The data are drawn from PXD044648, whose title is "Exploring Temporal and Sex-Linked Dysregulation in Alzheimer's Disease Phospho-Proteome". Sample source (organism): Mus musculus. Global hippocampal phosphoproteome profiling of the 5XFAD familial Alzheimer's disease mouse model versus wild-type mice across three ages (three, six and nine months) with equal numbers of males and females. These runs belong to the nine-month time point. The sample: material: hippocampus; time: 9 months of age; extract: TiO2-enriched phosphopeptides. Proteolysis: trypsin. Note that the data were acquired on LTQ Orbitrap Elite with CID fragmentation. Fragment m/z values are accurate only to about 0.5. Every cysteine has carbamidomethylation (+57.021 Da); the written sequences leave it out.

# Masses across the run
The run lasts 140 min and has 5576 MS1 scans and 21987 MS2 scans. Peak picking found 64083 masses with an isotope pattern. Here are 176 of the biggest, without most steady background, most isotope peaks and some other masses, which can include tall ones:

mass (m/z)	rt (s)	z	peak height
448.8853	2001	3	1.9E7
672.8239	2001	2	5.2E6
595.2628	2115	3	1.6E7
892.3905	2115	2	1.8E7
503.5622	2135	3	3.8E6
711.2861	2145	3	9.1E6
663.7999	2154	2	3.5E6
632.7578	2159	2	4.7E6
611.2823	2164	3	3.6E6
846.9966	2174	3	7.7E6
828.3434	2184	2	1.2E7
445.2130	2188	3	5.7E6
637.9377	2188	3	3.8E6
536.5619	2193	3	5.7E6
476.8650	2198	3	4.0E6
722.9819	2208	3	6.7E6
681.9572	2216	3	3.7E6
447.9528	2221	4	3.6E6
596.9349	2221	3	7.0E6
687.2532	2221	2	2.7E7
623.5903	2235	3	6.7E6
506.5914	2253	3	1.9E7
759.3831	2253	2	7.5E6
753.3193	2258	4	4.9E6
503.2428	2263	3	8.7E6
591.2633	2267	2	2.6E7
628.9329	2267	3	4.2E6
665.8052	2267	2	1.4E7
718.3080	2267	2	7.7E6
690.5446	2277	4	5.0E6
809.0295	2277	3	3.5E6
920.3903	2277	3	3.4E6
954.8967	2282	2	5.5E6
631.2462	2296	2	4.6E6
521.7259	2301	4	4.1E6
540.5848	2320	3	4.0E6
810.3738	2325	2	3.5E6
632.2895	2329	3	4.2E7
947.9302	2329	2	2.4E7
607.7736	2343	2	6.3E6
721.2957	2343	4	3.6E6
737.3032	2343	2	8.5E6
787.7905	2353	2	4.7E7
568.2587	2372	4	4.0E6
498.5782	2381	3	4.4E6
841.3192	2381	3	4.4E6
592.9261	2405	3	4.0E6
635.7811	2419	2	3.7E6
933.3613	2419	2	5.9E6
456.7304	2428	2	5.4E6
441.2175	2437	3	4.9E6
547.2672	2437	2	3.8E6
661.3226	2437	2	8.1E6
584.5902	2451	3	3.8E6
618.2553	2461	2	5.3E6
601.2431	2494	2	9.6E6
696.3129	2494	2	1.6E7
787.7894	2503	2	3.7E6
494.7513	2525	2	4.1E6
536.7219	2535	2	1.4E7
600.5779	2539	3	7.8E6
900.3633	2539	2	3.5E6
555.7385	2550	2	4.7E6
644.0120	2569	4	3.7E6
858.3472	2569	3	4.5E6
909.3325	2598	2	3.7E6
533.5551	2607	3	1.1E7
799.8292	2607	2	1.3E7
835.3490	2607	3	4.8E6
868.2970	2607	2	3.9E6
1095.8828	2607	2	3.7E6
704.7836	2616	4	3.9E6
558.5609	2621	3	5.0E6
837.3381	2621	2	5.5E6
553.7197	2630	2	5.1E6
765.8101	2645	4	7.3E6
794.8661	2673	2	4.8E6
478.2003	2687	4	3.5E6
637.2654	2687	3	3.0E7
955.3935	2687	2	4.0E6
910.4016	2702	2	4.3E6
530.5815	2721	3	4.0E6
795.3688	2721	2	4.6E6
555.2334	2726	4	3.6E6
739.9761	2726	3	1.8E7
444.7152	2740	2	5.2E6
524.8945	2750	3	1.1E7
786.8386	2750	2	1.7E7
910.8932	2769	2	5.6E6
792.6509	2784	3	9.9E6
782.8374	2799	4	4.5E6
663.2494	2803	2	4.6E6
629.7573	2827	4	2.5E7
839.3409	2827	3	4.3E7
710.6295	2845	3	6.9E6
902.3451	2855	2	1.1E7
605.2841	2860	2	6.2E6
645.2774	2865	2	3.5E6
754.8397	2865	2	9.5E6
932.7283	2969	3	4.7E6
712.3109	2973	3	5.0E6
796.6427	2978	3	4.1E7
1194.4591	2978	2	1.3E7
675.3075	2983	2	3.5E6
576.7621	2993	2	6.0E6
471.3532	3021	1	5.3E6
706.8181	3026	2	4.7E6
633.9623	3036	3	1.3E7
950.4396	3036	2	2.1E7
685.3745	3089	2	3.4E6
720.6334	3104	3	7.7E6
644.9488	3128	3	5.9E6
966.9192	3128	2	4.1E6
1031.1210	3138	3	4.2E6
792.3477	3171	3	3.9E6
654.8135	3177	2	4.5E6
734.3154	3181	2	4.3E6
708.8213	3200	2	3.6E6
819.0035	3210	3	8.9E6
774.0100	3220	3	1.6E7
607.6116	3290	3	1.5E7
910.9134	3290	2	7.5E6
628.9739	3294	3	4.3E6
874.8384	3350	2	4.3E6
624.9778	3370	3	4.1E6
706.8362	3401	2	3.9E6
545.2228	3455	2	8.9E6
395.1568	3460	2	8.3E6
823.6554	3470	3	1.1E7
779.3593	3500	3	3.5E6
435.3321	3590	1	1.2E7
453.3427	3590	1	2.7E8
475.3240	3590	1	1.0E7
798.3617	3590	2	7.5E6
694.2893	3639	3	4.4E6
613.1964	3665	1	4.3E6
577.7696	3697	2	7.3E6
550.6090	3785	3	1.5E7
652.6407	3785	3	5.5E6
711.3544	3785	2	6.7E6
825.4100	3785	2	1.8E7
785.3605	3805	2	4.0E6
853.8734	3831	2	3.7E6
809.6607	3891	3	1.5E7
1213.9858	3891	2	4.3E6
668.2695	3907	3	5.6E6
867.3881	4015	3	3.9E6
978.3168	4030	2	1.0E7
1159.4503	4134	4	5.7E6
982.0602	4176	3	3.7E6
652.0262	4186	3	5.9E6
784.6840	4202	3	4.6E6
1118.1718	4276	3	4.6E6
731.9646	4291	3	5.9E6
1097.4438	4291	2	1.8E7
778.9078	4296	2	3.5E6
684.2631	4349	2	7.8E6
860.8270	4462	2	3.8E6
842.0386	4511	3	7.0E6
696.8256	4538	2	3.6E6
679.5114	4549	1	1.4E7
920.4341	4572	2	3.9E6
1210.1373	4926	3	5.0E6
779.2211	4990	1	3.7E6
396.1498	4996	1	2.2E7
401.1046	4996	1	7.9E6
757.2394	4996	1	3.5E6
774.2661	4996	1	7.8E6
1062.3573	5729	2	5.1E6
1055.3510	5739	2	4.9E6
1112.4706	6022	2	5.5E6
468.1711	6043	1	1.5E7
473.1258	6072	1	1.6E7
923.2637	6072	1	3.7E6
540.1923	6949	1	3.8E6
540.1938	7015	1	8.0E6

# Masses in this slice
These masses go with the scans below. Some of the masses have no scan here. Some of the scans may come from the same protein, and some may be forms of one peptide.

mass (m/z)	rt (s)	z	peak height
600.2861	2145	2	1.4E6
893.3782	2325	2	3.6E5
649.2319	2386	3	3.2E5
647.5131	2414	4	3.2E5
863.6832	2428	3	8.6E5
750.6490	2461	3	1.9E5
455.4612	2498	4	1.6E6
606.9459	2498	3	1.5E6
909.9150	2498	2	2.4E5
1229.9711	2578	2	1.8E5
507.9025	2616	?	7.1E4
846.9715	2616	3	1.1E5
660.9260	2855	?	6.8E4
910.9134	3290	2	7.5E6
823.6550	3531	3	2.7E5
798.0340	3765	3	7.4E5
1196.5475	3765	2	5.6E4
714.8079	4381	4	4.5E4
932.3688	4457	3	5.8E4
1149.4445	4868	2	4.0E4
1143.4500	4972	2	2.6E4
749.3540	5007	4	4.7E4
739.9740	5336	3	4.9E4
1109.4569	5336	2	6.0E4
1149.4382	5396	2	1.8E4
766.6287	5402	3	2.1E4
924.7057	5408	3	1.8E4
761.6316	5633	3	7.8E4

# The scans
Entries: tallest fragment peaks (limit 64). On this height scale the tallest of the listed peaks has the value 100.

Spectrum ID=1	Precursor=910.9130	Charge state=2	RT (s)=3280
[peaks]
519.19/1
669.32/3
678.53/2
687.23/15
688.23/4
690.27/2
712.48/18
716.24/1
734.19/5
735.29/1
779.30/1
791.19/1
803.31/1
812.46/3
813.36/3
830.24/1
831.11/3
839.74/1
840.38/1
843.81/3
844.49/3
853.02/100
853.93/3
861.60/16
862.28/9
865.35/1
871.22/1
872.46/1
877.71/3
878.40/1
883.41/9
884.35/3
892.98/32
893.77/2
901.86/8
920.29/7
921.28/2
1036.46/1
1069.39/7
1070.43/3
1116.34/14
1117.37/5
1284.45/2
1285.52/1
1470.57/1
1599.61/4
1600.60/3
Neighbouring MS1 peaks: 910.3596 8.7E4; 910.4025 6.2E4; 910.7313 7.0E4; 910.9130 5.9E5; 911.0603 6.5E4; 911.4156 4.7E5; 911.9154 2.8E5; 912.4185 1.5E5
Interpretation: ETS[Phospho]PTRGEPVPAWEGK (likely, 80%); alternatively ET[Phospho]SPTRGEPVPAWEGK (long shot, 10%)
Same sequence; the site is what is uncertain.
Source protein: Microtubule-associated protein 1A (Map1a, Q9QYR6)
Interpreted peaks, assuming the first:
y13(2+) 712.48
prec-H3PO4(2+) 861.60
y6 687.23
b10-H2O 1116.34
y8 883.41
prec-H2O(2+) 901.86
b8-H2O 920.29
y10 1069.39
b6-H2O 734.19
y6 iso1 688.23
b14-H2O 1599.61
y8 iso1 884.35
y10 iso1 1070.43
y6-H2O 669.32
b10-H3PO4 1036.46
b8-H3PO4 840.38

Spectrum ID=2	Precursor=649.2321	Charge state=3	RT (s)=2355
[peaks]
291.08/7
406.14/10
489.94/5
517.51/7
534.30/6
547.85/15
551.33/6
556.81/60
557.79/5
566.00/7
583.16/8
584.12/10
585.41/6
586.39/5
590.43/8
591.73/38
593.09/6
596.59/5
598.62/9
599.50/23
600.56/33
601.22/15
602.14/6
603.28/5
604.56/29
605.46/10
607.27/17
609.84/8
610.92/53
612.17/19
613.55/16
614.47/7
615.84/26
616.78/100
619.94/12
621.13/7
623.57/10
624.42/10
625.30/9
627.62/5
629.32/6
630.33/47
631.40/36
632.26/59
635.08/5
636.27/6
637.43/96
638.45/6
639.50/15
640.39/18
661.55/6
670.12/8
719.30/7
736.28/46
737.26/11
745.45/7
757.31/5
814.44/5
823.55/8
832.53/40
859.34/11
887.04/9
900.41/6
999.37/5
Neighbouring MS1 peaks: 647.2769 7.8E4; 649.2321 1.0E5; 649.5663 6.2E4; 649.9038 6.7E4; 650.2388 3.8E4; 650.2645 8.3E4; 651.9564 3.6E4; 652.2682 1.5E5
Interpretation: ESSES[Phospho]TNT[Phospho]TIEDEDTK (long shot, 15%); alternatively ESSES[Phospho]TNTT[Phospho]IEDEDTK (long shot, 10%); alternatively ESS[Phospho]ESTNT[Phospho]TIEDEDTK (long shot, 10%); alternatively ES[Phospho]SESTNT[Phospho]TIEDEDTK (long shot, 10%)
Same sequence; the site is what is uncertain.
Source protein: Calcium/calmodulin-dependent protein kinase type II subunit alpha (Camk2a, P11798), if the peptide is right
Interpreted peaks, assuming the first:
prec-H3PO4(3+) 616.78
b10-H3PO4(2+) 556.81
y6 736.28
y5 607.27
y6 iso1 737.26
y10(2+) 623.57
y9-H3PO4(2+) 517.51
b9-H3PO4 999.37
y12(2+) 757.31

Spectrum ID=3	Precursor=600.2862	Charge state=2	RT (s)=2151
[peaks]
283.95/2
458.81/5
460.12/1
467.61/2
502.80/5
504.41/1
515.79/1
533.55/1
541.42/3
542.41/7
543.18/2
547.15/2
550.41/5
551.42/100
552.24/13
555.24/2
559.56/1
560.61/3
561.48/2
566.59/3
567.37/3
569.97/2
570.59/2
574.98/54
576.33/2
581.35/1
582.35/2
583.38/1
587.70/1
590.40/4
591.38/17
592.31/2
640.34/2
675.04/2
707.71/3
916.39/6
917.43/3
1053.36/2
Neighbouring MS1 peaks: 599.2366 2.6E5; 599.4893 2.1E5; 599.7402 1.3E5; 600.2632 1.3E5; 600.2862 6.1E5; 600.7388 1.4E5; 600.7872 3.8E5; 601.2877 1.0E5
Interpretation: VRT[Phospho]ESSEALK (toss-up, 50%); alternatively VRTES[Phospho]SEALK (toss-up, 40%); alternatively VRTESS[Phospho]EALK (long shot, 5%)
Same sequence; the site is what is uncertain.
Source protein: Microtubule-associated protein 1A (Map1a, Q9QYR6)
Interpreted peaks, assuming the first:
prec-H3PO4(2+) 551.42
prec-H2O(2+) 591.38
b9 1053.36
b5-H3PO4 555.24

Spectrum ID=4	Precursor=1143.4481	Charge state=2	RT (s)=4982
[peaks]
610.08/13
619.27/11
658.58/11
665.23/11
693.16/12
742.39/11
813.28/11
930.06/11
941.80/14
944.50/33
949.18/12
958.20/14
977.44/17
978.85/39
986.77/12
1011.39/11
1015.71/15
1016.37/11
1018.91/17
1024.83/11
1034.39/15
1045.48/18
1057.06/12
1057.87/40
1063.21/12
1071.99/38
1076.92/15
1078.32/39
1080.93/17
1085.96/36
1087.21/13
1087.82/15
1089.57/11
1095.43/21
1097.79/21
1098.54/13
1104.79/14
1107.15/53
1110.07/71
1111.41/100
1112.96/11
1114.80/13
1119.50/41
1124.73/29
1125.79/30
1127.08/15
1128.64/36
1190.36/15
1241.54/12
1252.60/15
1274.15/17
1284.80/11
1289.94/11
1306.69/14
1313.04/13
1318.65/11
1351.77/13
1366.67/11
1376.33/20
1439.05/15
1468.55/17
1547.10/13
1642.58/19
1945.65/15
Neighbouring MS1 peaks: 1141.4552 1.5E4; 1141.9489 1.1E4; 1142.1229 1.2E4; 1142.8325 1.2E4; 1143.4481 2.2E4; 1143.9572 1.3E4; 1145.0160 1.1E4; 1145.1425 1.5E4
Interpretation: none found

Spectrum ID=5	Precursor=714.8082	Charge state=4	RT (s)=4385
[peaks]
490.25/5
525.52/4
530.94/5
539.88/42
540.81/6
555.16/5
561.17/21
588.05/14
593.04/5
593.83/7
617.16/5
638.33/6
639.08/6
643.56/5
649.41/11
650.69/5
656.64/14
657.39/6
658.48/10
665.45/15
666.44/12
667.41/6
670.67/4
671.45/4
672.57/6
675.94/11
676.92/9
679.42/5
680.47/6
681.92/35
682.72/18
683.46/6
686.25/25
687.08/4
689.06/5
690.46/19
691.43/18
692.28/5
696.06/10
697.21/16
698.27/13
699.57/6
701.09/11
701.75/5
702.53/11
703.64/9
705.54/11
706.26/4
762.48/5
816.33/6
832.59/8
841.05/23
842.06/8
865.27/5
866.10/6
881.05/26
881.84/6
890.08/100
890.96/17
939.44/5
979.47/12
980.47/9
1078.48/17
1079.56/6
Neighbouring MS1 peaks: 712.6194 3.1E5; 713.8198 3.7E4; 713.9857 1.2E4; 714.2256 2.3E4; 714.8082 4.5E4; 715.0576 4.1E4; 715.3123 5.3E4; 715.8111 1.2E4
Interpretation: TEATQGLDYVPSAGTIS[Phospho]PTSS[Phospho]LEEDK (long shot, 25%); alternatively TEATQGLDYVPSAGTIS[Phospho]PTS[Phospho]SLEEDK (long shot, 15%); alternatively TEATQGLDYVPSAGT[Phospho]IS[Phospho]PTSSLEEDK (long shot, 10%); alternatively TEATQGLDYVPS[Phospho]AGTIS[Phospho]PTSSLEEDK (long shot, 10%)
Same sequence; the site is what is uncertain.
Source protein: Microtubule-associated protein 1A (Map1a, Q9QYR6), if the peptide is right
Interpreted peaks, assuming the first:
y16(2+) 890.08
b10(2+) 539.88
y16-H3PO4(2+) or y15(2+) 841.05
prec-H3PO4(4+) 690.46
b10 or y19(2+) 1078.48
b6 588.05
b9 979.47
b7 701.09
b14(2+) 696.06
b9 iso1 980.47
b8 816.33
y17(2+) 939.44

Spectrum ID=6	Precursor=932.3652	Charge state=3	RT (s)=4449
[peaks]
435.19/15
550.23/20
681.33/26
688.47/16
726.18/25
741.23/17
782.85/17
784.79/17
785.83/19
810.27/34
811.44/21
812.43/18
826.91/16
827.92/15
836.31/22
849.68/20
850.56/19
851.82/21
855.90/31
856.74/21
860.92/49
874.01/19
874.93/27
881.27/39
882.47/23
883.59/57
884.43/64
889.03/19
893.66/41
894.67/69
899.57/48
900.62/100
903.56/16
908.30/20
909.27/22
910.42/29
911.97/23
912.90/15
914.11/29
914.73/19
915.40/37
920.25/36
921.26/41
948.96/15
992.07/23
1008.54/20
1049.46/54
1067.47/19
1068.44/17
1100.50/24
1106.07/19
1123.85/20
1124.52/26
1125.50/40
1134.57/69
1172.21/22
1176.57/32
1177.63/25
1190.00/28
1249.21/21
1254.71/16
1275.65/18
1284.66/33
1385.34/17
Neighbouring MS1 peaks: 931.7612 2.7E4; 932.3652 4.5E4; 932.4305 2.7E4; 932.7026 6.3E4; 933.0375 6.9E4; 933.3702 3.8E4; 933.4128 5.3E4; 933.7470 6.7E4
Interpretation: VQEAQDSDSDT[Phospho]EGGATGGEAEMDFLR (long shot, 35%); alternatively VQEAQDSDSDTEGGAT[Phospho]GGEAEMDFLR (long shot, 25%); alternatively VQEAQDSDS[Phospho]DTEGGATGGEAEMDFLR (long shot, 20%); alternatively VQEAQDS[Phospho]DSDTEGGATGGEAEMDFLR (long shot, 10%)
Same sequence; the site is what is uncertain.
Source protein: NAD-dependent protein deacetylase sirtuin-2 (Sirt2, Q8VDQ8)
Interpreted peaks, assuming the first:
b18-H2O(2+) 884.43
y16(2+) 860.92
prec-H3PO4(3+) 899.57
b18(2+) 893.66
y7 881.27
y6 810.27
y24(2+) 1284.66
b17-H2O(2+) 855.90
y10 1124.52
y5 681.33
b19-H3PO4(2+) or y17-H2O(2+) 909.27
b16(2+) 836.31
y6 iso1 811.44
b22(2+) 1123.85
y4 550.23
y9 1067.47
b15(2+) 785.83
b12 1385.34
b7-NH3 or b14-H2O(2+) 741.23
b24(2+) 1254.71
b19-H2O(2+) 948.96
y3 435.19

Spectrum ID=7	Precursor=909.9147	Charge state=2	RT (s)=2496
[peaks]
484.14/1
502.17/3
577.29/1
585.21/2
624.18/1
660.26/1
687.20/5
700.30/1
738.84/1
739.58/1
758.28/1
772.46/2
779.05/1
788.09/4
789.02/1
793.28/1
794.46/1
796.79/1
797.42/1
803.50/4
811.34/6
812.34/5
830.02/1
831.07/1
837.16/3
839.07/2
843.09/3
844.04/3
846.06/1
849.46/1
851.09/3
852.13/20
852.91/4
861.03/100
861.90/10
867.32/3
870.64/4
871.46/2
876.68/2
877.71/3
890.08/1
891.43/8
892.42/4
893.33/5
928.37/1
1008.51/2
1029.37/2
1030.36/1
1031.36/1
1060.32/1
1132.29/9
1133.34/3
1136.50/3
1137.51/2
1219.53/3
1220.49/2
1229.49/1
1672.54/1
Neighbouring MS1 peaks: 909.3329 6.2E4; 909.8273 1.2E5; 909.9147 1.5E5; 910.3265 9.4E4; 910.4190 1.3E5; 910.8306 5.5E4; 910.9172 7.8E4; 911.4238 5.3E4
Interpretation: DEHLELRDKT[Phospho]PEEK (near certain, 99%)
Source protein: Microtubule-associated protein 1A (Map1a, Q9QYR6)
Interpreted peaks:
prec-H3PO4(2+) 861.03
y13(2+) 852.13
y6 811.34
b7 893.33
y13-H3PO4(2+) 803.50
b9 1136.50
b10-H3PO4 1219.53
y4 502.17
y5-H3PO4 585.21
b10-H3PO4 iso1 1220.49
b9 iso1 1137.51

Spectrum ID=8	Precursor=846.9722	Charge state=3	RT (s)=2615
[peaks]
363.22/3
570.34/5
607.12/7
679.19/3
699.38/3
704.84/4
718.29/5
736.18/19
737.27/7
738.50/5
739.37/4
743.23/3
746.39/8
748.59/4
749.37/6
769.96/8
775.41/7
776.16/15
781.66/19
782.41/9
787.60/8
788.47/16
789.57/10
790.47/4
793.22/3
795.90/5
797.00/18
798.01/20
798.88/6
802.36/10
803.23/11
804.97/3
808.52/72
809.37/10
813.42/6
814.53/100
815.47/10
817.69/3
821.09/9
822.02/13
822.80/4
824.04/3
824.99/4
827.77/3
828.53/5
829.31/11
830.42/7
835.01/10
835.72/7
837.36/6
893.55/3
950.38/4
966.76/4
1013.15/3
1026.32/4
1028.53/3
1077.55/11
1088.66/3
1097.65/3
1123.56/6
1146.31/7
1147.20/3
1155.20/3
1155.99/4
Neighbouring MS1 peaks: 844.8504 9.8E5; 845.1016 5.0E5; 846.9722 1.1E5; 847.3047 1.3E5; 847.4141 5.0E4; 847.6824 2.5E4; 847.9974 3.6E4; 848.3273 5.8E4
Interpretation: NDGVKES[Phospho]SES[Phospho]TNT[Phospho]TIEDEDTK (long shot, 30%); alternatively NDGVKESS[Phospho]ES[Phospho]TNT[Phospho]TIEDEDTK (long shot, 10%); alternatively NDGVKES[Phospho]SEST[Phospho]NT[Phospho]TIEDEDTK (long shot, 10%); alternatively NDGVKES[Phospho]SES[Phospho]T[Phospho]NTTIEDEDTK (long shot, 10%)
Same sequence; the site is what is uncertain.
Source protein: Calcium/calmodulin-dependent protein kinase type II subunit alpha (Camk2a, P11798), if the peptide is right
Interpreted peaks, assuming the first:
prec-H3PO4(3+) 814.53
y6 736.18
b14-H3PO4(2+) 797.00
y13(2+) 822.02
y17(2+) 1077.55
a7 782.41
b13-H3PO4(2+) 746.39
y6 iso1 737.27
y5 607.12
y6-H2O 718.29
b9 1026.32
b12(2+) 704.84
y8 950.38
y17-H3PO4(2+) 1028.53
b19-H3PO4(2+) 1097.65
y3 363.22

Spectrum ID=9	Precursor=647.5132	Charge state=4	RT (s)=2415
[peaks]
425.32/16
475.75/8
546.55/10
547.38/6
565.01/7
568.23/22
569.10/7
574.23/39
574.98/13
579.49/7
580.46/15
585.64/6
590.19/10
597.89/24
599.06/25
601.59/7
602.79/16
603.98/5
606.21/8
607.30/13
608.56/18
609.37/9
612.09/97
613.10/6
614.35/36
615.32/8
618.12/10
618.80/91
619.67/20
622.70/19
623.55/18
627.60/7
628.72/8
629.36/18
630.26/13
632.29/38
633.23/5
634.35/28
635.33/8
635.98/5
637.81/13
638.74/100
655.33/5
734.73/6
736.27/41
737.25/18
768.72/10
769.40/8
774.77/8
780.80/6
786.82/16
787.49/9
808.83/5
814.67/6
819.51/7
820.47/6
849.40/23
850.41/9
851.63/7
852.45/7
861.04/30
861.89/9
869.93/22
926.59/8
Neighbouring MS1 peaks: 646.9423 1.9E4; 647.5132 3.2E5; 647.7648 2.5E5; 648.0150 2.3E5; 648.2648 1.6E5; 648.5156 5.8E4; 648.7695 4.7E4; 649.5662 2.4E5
Interpretation: KNDGVKESS[Phospho]ES[Phospho]TNTTIEDEDTK (long shot, 20%); alternatively KNDGVKES[Phospho]S[Phospho]ESTNTTIEDEDTK (long shot, 20%); alternatively KNDGVKES[Phospho]SES[Phospho]TNTTIEDEDTK (long shot, 15%); alternatively KNDGVKESSES[Phospho]T[Phospho]NTTIEDEDTK (long shot, 5%)
Same sequence; the site is what is uncertain.
Source protein: Calcium/calmodulin-dependent protein kinase type II subunit alpha (Camk2a, P11798), if the peptide is right
Interpreted peaks, assuming the first:
b11-H3PO4(2+) or b16-H2O(3+) 612.09
y6 736.27
y7 849.40
b15(2+) 869.93
y6 iso1 737.25
y7(2+) 425.32
y5 607.30
b13(2+) 768.72
y5-NH3 590.19
y7 iso1 850.41
b16(2+) 926.59
b14(2+) 819.51

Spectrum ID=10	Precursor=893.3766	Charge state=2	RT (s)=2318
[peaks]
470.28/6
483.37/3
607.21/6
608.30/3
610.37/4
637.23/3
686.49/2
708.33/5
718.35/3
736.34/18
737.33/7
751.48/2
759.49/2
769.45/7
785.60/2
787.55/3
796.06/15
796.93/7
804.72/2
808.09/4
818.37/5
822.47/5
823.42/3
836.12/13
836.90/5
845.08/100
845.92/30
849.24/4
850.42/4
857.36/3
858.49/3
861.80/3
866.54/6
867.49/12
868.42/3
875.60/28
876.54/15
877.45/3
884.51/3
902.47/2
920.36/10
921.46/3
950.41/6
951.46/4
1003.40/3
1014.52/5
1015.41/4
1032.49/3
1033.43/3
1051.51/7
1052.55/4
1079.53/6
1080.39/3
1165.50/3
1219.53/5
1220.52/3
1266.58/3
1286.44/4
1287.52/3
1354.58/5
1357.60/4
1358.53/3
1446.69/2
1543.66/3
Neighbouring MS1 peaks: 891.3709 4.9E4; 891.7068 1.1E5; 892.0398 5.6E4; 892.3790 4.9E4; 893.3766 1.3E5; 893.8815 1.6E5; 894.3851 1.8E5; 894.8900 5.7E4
Interpretation: ESSESTNTTIEDEDTK (very likely, 90%)
Source protein: Calcium/calmodulin-dependent protein kinase type II subunit alpha (Camk2a, P11798)
Interpreted peaks:
y6 736.34
b8 836.12
b9-NH3 920.36
y6 iso1 737.33
y9 1051.51
y8 950.41
y5 607.21
b8-H2O 818.37
y7 849.24
y9 iso1 1052.55
y8 iso1 951.46
y10 1165.50
b9-NH3 iso1 921.46
b10-H2O 1032.49
y5 iso1 608.30

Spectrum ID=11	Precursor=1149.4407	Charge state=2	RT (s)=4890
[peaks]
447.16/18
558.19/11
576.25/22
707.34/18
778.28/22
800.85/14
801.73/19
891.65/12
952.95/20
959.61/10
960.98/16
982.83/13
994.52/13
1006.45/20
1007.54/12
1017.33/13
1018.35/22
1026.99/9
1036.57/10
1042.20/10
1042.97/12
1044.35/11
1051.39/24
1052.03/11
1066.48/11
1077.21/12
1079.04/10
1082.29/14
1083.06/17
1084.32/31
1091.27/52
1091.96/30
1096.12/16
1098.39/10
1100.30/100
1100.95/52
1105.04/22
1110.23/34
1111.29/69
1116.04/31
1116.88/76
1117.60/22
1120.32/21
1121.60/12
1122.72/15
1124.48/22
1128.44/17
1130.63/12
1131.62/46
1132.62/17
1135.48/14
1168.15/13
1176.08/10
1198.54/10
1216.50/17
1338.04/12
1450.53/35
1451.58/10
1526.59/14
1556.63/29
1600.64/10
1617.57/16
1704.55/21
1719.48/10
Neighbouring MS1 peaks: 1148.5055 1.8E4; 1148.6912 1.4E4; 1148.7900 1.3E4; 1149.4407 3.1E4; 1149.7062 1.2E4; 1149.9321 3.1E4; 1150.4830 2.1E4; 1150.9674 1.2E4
Interpretation: S[Phospho]PESLSS[Phospho]PAM[Oxidation]EDLAMEWGGK (very likely, 85%); alternatively S[Phospho]PESLS[Phospho]SPAM[Oxidation]EDLAMEWGGK (long shot, 5%)
Same sequence; the site is what is uncertain.
Source protein: Microtubule-associated protein 1A (Map1a, Q9QYR6)
Interpreted peaks, assuming the first:
prec-H3PO4(2+) 1100.30
y13 1450.53
y5 576.25
y7 778.28
y15 or b15-H2O 1704.55
y17(2+) 952.95
y9 1006.45
y6 707.34
y4 447.16
y14 1617.57
y10 1135.48
y9 iso1 1007.54
y5-H2O 558.19
y13 iso1 1451.58

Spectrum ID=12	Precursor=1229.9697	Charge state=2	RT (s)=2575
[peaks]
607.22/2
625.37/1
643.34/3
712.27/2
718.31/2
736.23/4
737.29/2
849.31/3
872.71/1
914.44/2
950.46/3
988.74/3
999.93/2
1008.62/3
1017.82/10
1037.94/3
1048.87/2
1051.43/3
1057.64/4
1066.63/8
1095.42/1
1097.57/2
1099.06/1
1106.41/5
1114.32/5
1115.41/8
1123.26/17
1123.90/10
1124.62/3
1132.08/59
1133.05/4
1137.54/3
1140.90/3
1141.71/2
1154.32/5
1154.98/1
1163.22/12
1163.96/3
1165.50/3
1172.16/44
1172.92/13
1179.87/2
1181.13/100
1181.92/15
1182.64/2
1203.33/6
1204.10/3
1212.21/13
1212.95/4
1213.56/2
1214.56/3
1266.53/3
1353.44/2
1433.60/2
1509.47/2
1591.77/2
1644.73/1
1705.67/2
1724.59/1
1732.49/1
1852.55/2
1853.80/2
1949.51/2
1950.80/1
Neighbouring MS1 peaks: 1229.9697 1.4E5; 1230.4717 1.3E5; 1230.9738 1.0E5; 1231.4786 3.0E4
Compared with scan 10, the neutral mass is about 673.19 Da heavier. The peaks in common include that scan's y5, y6, y7, y8, y9 and y10. Shifted by that mass: that scan's b8 to 1509.47 (b13 here).
Interpretation: NDGVKES[Phospho]S[Phospho]ESTNTTIEDEDTK (toss-up, 55%); alternatively NDGVKES[Phospho]SES[Phospho]TNTTIEDEDTK (long shot, 25%); alternatively NDGVKESS[Phospho]ES[Phospho]TNTTIEDEDTK (long shot, 15%)
Same sequence; the site is what is uncertain.
Source protein: Calcium/calmodulin-dependent protein kinase type II subunit alpha (Camk2a, P11798)
Interpreted peaks, assuming the first:
prec-H3PO4(2+) 1181.13
y20-H3PO4(2+) 1123.90
y19(2+) 1115.41
y19-H3PO4(2+) 1066.63
y6 736.23
b19-H3PO4(2+) 1057.64
y10 1165.50
y8 950.46
y7 849.31
y9 1051.43
b6 643.34
y11 1266.53
y20-H2O(2+) 1163.96
b13 1509.47
y12 1353.44
y5 607.22
b18(2+) 1048.87
y6 iso1 737.29
b7-H3PO4 712.27
b10-H3PO4 1095.42

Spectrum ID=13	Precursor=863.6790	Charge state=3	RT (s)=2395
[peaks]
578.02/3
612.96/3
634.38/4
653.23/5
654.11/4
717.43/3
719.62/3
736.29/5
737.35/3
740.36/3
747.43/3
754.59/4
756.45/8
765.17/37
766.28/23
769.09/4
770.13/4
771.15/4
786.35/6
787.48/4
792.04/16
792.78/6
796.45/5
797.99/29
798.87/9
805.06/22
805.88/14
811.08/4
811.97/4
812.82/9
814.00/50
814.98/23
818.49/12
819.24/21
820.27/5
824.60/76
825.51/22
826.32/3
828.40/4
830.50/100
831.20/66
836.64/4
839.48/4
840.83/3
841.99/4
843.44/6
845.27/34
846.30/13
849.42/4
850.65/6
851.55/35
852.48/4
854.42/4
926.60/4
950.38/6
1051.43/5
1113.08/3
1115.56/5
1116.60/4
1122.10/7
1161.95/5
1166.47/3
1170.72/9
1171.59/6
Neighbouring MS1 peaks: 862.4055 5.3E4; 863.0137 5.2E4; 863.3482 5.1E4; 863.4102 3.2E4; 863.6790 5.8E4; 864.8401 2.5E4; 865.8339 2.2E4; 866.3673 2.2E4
Interpretation: KNDGVKES[Phospho]SES[Phospho]TNTTIEDEDTK at M+2 (long shot, 25%); alternatively KNDGVKESS[Phospho]ES[Phospho]TNTTIEDEDTK at M+2 (long shot, 15%); alternatively KNDGVKES[Phospho]SEST[Phospho]NTTIEDEDTK at M+2 (long shot, 10%); alternatively KNDGVKES[Phospho]S[Phospho]ESTNTTIEDEDTK at M+2 (long shot, 10%)
Same sequence; the site is what is uncertain.
Source protein: Calcium/calmodulin-dependent protein kinase type II subunit alpha (Camk2a, P11798), if the peptide is right
Interpreted peaks, assuming the first:
prec-H3PO4(3+) 830.50
b14(2+) 819.24
b20(2+) 1170.72
y8 950.38
y6 736.29
y9 1051.43
y7 849.42
y6 iso1 737.35

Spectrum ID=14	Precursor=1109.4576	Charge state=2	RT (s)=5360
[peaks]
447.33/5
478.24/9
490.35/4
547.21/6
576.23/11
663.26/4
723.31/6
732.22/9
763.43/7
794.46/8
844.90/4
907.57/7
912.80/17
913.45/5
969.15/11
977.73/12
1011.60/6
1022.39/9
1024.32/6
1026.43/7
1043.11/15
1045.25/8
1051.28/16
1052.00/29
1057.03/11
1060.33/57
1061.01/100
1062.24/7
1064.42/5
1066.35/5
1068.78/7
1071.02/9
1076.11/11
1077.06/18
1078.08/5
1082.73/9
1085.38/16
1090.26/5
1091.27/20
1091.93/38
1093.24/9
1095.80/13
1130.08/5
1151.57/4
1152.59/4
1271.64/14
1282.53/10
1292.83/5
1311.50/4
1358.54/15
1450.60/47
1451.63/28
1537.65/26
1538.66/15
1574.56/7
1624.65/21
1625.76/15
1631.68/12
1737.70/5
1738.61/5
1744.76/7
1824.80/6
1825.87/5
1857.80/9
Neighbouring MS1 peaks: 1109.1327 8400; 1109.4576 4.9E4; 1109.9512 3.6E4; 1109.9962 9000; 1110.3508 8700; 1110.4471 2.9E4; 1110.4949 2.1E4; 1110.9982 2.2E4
Against scan 11, this peptide measures about 79.97 Da lighter. The peaks in common include scan 11's y4 and y13. Moved by the same mass, divided by the ion's charge: that scan's y14 to 1537.65, y17(2+) to 912.80.
Interpretation: S[Phospho]PESLSSPAMEDLAM[Oxidation]EWGGK (near certain, 98%)
Source protein: Microtubule-associated protein 1A (Map1a, Q9QYR6)
Interpreted peaks:
prec-H3PO4(2+) 1060.33
y13 1450.60
y13 iso1 1451.63
y14 1537.65
y15 1624.65
y17(2+) 912.80
y15 iso1 1625.76
y14 iso1 1538.66
y18(2+) 977.73
y5 or b5-H2O 576.23
y11 1282.53
y9 1022.39
y7 794.46
y8 907.57
y17 1824.80
y6 723.31
y17 iso1 1825.87
y16 iso1 1738.61
y16 1737.70
y4 447.33
b6-H2O 663.26
y10 1151.57
b12 1311.50

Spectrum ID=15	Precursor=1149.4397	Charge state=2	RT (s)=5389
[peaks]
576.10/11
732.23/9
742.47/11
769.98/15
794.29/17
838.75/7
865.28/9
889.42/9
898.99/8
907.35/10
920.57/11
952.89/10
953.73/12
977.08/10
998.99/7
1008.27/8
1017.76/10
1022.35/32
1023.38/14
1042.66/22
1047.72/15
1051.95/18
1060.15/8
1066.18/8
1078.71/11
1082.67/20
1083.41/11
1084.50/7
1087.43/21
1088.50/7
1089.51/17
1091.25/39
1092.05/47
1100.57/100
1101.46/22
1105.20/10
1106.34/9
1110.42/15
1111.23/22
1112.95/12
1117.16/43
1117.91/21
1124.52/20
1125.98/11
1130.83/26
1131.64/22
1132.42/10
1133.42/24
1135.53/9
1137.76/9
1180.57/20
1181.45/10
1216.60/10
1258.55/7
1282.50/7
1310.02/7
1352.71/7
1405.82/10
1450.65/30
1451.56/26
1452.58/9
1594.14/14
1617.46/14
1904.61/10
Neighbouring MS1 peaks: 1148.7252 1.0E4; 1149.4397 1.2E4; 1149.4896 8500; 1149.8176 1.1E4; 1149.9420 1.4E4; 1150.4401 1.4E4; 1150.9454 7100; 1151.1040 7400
The same precursor as scan 11, but 8 min later. A modification may sit on another residue here, which would move the fragments between the two sites. Shared peaks include that scan's y13, y14 and y17(2+).
Interpretation: S[Phospho]PESLSS[Phospho]PAMEDLAM[Oxidation]EWGGK (likely, 70%); alternatively S[Phospho]PESLS[Phospho]SPAMEDLAM[Oxidation]EWGGK (long shot, 15%); alternatively S[Phospho]PES[Phospho]LSSPAMEDLAM[Oxidation]EWGGK (long shot, 10%)
Same sequence; the site is what is uncertain.
Source protein: Microtubule-associated protein 1A (Map1a, Q9QYR6)
Interpreted peaks, assuming the first:
prec-H3PO4(2+) 1100.57
y9 1022.35
y13 1450.65
y13 iso1 1451.56
y10-H2O 1133.42
y7 794.29
y14 1617.46
y9 iso1 1023.38
y5 or b5-H2O 576.10
y8 907.35
y17 1904.61
y17(2+) 952.89
y8-H2O 889.42
y19(2+) 1066.18
y11 1282.50
b11-H2O 1258.55

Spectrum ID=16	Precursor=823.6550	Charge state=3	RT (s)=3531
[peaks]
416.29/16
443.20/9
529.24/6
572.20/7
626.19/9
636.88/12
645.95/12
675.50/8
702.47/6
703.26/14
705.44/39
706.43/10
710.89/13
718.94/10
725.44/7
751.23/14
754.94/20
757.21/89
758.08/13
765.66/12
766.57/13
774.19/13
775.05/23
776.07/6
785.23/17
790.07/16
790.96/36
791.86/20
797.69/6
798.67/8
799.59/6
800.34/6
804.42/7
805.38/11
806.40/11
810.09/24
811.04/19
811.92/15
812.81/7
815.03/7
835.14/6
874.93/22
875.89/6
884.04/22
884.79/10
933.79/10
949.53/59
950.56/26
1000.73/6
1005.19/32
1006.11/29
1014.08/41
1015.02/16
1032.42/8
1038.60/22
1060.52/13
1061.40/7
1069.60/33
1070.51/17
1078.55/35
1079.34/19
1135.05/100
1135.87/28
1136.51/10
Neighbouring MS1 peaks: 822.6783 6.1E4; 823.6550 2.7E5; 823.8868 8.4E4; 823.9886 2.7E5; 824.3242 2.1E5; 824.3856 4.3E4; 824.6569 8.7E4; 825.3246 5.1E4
Interpretation: AELEEMEEVHPS[Phospho]DEEEEETK (likely, 80%); alternatively AELEEMEEVHPSDEEEEET[Phospho]K (long shot, 15%)
Same sequence; the site is what is uncertain.
Source protein: Microtubule-associated protein 1A (Map1a, Q9QYR6)
Interpreted peaks, assuming the first:
y18(2+) 1135.05
y18(3+) 757.21
y15(2+) 949.53
y16(2+) 1014.08
y11(2+) 705.44
prec-H3PO4(3+) 790.96
y17(2+) 1078.55
y14(2+) 884.04
y12(2+) 754.94
b6 703.26
b9 1060.52
y10(2+) 636.88
b4 443.20
a9 1032.42
b9 iso1 1061.40
b5 572.20
y14-H3PO4(2+) 835.14

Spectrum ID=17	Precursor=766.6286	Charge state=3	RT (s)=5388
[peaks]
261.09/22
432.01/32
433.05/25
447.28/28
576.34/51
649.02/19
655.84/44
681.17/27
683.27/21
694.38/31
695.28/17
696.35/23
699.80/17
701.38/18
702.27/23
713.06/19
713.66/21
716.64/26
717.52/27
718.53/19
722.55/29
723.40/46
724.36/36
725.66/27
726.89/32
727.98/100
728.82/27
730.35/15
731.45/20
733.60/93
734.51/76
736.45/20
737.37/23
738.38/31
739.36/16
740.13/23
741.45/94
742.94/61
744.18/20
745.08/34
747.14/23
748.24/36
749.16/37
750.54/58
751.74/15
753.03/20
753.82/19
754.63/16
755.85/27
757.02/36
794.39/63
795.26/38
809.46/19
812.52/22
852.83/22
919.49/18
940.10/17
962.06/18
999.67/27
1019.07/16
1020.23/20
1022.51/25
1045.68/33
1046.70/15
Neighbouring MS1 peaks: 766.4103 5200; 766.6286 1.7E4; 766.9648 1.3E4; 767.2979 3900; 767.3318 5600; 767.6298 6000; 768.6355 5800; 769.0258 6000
Relative to scan 14, this peptide measures about 79.96 Da heavier. Shared peaks include that scan's y4, y6, y7 and y9.
Interpretation: S[Phospho]PESLSS[Phospho]PAMEDLAM[Oxidation]EWGGK (toss-up, 50%); alternatively SPES[Phospho]LSS[Phospho]PAMEDLAM[Oxidation]EWGGK (long shot, 20%); alternatively S[Phospho]PESLS[Phospho]SPAMEDLAM[Oxidation]EWGGK (long shot, 5%); alternatively S[Phospho]PES[Phospho]LSSPAMEDLAM[Oxidation]EWGGK (long shot, 5%)
Same sequence; the site is what is uncertain.
Source protein: Microtubule-associated protein 1A (Map1a, Q9QYR6)
Interpreted peaks, assuming the first:
y7 794.39
y5 576.34
y6 723.40
y7 iso1 795.26
y4 447.28
b6 681.17
y9 1022.51
b12(2+) 696.35
y3 261.09
y15(2+) or b15-H2O(2+) 852.83
b13(2+) 753.03
y14(2+) 809.46

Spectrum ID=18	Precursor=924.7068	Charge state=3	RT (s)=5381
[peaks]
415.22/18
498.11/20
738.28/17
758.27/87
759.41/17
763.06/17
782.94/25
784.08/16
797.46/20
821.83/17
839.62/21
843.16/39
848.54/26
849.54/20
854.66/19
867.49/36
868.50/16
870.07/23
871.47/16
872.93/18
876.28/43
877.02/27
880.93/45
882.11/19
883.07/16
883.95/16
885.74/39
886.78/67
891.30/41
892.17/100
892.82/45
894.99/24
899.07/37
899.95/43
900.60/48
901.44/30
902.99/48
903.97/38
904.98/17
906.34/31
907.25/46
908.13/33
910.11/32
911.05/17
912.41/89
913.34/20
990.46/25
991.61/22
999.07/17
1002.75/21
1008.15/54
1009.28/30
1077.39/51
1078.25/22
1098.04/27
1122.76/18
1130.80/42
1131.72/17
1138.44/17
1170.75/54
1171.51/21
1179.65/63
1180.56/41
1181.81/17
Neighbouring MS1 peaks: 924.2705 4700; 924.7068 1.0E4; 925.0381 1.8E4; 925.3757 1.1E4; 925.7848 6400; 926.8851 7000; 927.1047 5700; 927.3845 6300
Interpretation: DLWPM[Oxidation]VS[Phospho]PEDTQSLSFSEES[Phospho]PSK (toss-up, 55%); alternatively DLWPM[Oxidation]VS[Phospho]PEDTQSLSFSEESPS[Phospho]K (long shot, 15%); alternatively DLWPM[Oxidation]VSPEDTQS[Phospho]LSFSEES[Phospho]PSK (long shot, 5%)
Same sequence; the site is what is uncertain.
Source protein: Microtubule-associated protein 1A (Map1a, Q9QYR6), if the peptide is right
Interpreted peaks, assuming the first:
prec-H3PO4(3+) 892.17
b6 758.27
y20(2+) 1179.65
y17(2+) 1008.15
y9 1077.39
y15(2+) 876.28
y19(2+) 1130.80
y7 843.16
b14(2+) 848.54
b13-H2O(2+) 782.94
y8 990.46
y9 iso1 1078.25
y4 498.11
b3 415.22
b6 iso1 759.41
b19(2+) 1138.44
y6-H2O 738.28

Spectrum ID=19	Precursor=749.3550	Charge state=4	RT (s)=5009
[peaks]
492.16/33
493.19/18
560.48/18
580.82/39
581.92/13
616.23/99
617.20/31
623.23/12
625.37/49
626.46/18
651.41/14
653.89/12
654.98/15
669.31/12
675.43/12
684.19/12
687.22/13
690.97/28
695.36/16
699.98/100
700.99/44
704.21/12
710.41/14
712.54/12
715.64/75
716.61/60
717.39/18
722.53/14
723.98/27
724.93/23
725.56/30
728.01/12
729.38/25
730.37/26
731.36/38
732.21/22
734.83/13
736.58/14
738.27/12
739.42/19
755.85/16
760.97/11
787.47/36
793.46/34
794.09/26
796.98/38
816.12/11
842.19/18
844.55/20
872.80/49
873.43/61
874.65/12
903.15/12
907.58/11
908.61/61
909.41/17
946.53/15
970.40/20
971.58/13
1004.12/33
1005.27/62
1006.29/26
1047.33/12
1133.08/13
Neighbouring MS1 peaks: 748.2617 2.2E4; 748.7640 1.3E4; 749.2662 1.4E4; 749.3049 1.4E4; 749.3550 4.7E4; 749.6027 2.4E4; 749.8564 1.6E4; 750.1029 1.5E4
Interpretation: S[Phospho]PQAQDTLGSLAGGQTGCTIQLLPEQDK at M+1 (likely, 80%); alternatively SPQAQDT[Phospho]LGSLAGGQTGCTIQLLPEQDK at M+1 (long shot, 5%)
Same sequence; the site is what is uncertain.
Source protein: Microtubule-associated protein 1A (Map1a, Q9QYR6)
Interpreted peaks, assuming the first:
y5 616.23
y17(2+) 908.61
y16(2+) 872.80
b16(2+) 796.98
y5 iso1 617.20
y6 729.38
y15(2+) 844.55
y8 970.40
b7-H3PO4 710.41
y8 iso1 971.58
b22(2+) 1133.08
b10-H2O 1047.33
y14(2+) 816.12

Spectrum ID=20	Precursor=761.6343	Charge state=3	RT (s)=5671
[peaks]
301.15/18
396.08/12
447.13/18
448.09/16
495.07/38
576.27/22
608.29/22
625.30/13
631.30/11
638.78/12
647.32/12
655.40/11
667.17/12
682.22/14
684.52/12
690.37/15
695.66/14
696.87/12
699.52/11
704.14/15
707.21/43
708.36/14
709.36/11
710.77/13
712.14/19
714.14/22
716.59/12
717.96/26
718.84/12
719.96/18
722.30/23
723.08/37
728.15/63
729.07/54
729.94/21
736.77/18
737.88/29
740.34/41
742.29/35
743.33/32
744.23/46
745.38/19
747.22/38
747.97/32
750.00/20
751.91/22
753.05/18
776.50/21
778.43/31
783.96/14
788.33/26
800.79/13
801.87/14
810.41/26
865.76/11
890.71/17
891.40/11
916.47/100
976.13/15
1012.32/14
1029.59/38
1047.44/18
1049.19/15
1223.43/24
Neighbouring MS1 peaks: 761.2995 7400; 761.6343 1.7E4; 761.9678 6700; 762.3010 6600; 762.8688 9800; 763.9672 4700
Interpretation: S[Phospho]PESLSS[Phospho]PAMEDLAMEWGGK at M+1 (long shot, 35%); alternatively S[Phospho]PES[Phospho]LSSPAMEDLAMEWGGK at M+1 (long shot, 25%); alternatively S[Phospho]PESLS[Phospho]SPAMEDLAMEWGGK at M+1 (long shot, 15%); alternatively SPES[Phospho]LSS[Phospho]PAMEDLAMEWGGK at M+1 (long shot, 5%)
Same sequence; the site is what is uncertain.
Source protein: Microtubule-associated protein 1A (Map1a, Q9QYR6), if the peptide is right
Interpreted peaks, assuming the first:
y6 707.21
y7 778.43
y13(2+) 717.96
b14(2+) 788.33
y5 576.27
y4 447.13
y6-NH3 690.37
y6 iso1 708.36
b11(2+) 638.78
b12-H3PO4(2+) 647.32
y8 891.40

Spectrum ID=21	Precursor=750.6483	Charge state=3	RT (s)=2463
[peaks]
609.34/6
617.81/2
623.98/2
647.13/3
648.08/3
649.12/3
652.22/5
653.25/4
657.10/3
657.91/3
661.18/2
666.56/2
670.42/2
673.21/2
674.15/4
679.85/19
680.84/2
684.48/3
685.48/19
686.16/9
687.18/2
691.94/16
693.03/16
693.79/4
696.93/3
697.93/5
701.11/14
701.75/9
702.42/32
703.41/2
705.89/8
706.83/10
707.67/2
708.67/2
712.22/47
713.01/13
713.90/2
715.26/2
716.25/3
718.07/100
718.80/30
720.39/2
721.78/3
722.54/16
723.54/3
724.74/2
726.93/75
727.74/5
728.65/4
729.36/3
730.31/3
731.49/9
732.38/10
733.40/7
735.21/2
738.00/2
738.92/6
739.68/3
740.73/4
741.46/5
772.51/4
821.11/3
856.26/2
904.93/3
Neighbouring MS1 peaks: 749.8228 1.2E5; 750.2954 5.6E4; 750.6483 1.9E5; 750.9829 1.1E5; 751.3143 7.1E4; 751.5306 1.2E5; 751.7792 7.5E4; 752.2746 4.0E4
Interpretation: not identified

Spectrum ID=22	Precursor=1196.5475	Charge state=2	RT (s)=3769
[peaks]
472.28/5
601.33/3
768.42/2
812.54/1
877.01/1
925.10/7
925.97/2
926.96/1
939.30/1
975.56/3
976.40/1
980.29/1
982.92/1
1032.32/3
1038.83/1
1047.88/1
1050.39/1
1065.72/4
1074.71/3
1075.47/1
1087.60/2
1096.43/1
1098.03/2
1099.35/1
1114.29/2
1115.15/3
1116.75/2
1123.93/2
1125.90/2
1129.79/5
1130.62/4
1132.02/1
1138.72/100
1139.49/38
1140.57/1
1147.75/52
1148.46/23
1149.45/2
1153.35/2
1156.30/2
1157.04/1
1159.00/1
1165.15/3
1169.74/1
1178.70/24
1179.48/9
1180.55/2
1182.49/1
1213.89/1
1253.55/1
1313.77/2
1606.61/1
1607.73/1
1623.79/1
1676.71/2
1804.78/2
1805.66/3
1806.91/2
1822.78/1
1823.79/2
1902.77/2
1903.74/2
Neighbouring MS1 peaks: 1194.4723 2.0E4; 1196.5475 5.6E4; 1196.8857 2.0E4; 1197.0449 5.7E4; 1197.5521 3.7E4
Interpretation: EAELTPENIAAAREES[Phospho]EPEVK (very likely, 95%)
Source protein: Microtubule-associated protein 1A (Map1a, Q9QYR6)
Interpreted peaks:
prec-H3PO4(2+) 1147.75
y16(2+) 925.10
y4 472.28
y17(2+) 975.56
y18(2+) 1032.32
b20-H3PO4(2+) 1074.71
y5 601.33
y19-H2O(2+) 1087.60
b17-H3PO4 1822.78

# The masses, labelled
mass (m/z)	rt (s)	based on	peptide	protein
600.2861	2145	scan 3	VRT[Phospho]ESSEALK (site uncertain)	Map1a
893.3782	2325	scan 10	ESSESTNTTIEDEDTK	Camk2a
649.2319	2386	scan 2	ESSES[Phospho]TNT[Phospho]TIEDEDTK (only a guess)	Camk2a, if the peptide is right
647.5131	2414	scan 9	KNDGVKESS[Phospho]ES[Phospho]TNTTIEDEDTK (only a guess)	Camk2a, if the peptide is right
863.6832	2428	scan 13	KNDGVKES[Phospho]SES[Phospho]TNTTIEDEDTK at M+2 (only a guess)	Camk2a, if the peptide is right
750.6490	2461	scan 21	unknown	-
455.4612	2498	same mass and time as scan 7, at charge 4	DEHLELRDKT[Phospho]PEEK	Map1a
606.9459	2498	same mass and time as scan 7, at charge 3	DEHLELRDKT[Phospho]PEEK	Map1a
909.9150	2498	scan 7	DEHLELRDKT[Phospho]PEEK	Map1a
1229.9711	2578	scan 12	NDGVKES[Phospho]S[Phospho]ESTNTTIEDEDTK (site uncertain)	Camk2a
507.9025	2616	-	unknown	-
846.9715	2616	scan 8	NDGVKES[Phospho]SES[Phospho]TNT[Phospho]TIEDEDTK (only a guess)	Camk2a, if the peptide is right
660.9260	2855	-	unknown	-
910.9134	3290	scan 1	ETS[Phospho]PTRGEPVPAWEGK (site uncertain)	Map1a
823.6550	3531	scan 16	AELEEMEEVHPS[Phospho]DEEEEETK (site uncertain)	Map1a
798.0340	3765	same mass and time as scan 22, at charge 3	EAELTPENIAAAREES[Phospho]EPEVK	Map1a
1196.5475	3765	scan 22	EAELTPENIAAAREES[Phospho]EPEVK	Map1a
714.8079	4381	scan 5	TEATQGLDYVPSAGTIS[Phospho]PTSS[Phospho]LEEDK (only a guess)	Map1a, if the peptide is right
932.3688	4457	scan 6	VQEAQDSDSDT[Phospho]EGGATGGEAEMDFLR (site uncertain)	Sirt2
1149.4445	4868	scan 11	S[Phospho]PESLSS[Phospho]PAM[Oxidation]EDLAMEWGGK (site uncertain)	Map1a
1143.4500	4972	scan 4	unknown	-
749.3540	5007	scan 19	S[Phospho]PQAQDTLGSLAGGQTGCTIQLLPEQDK at M+1 (site uncertain)	Map1a
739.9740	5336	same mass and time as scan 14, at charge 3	S[Phospho]PESLSSPAMEDLAM[Oxidation]EWGGK	Map1a
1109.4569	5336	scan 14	S[Phospho]PESLSSPAMEDLAM[Oxidation]EWGGK	Map1a
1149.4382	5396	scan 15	S[Phospho]PESLSS[Phospho]PAMEDLAM[Oxidation]EWGGK (site uncertain)	Map1a
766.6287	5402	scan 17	S[Phospho]PESLSS[Phospho]PAMEDLAM[Oxidation]EWGGK (site uncertain)	Map1a
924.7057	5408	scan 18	DLWPM[Oxidation]VS[Phospho]PEDTQSLSFSEES[Phospho]PSK (uncertain)	Map1a, if the peptide is right
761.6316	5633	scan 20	S[Phospho]PESLSS[Phospho]PAMEDLAMEWGGK at M+1 (only a guess)	Map1a, if the peptide is right

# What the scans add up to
- Scans 1, 3, 7, 11, 14, 15, 16, 17, 19 and 22: 7 peptides of Microtubule-associated protein 1A (Map1a, Q9QYR6). These scans cover residues 380-389, 629-649, 656-675, 1062-1089, 1310-1329, 1463-1476 and 1632-1647 of its 2776 residues. Scans 5, 18 and 20 may belong here too.
- Scans 10 and 12: 2 peptides of Calcium/calmodulin-dependent protein kinase type II subunit alpha (Camk2a, P11798). These scans cover residues 324-344 of its 478 residues. Scans 2, 8, 9 and 13 may belong here too.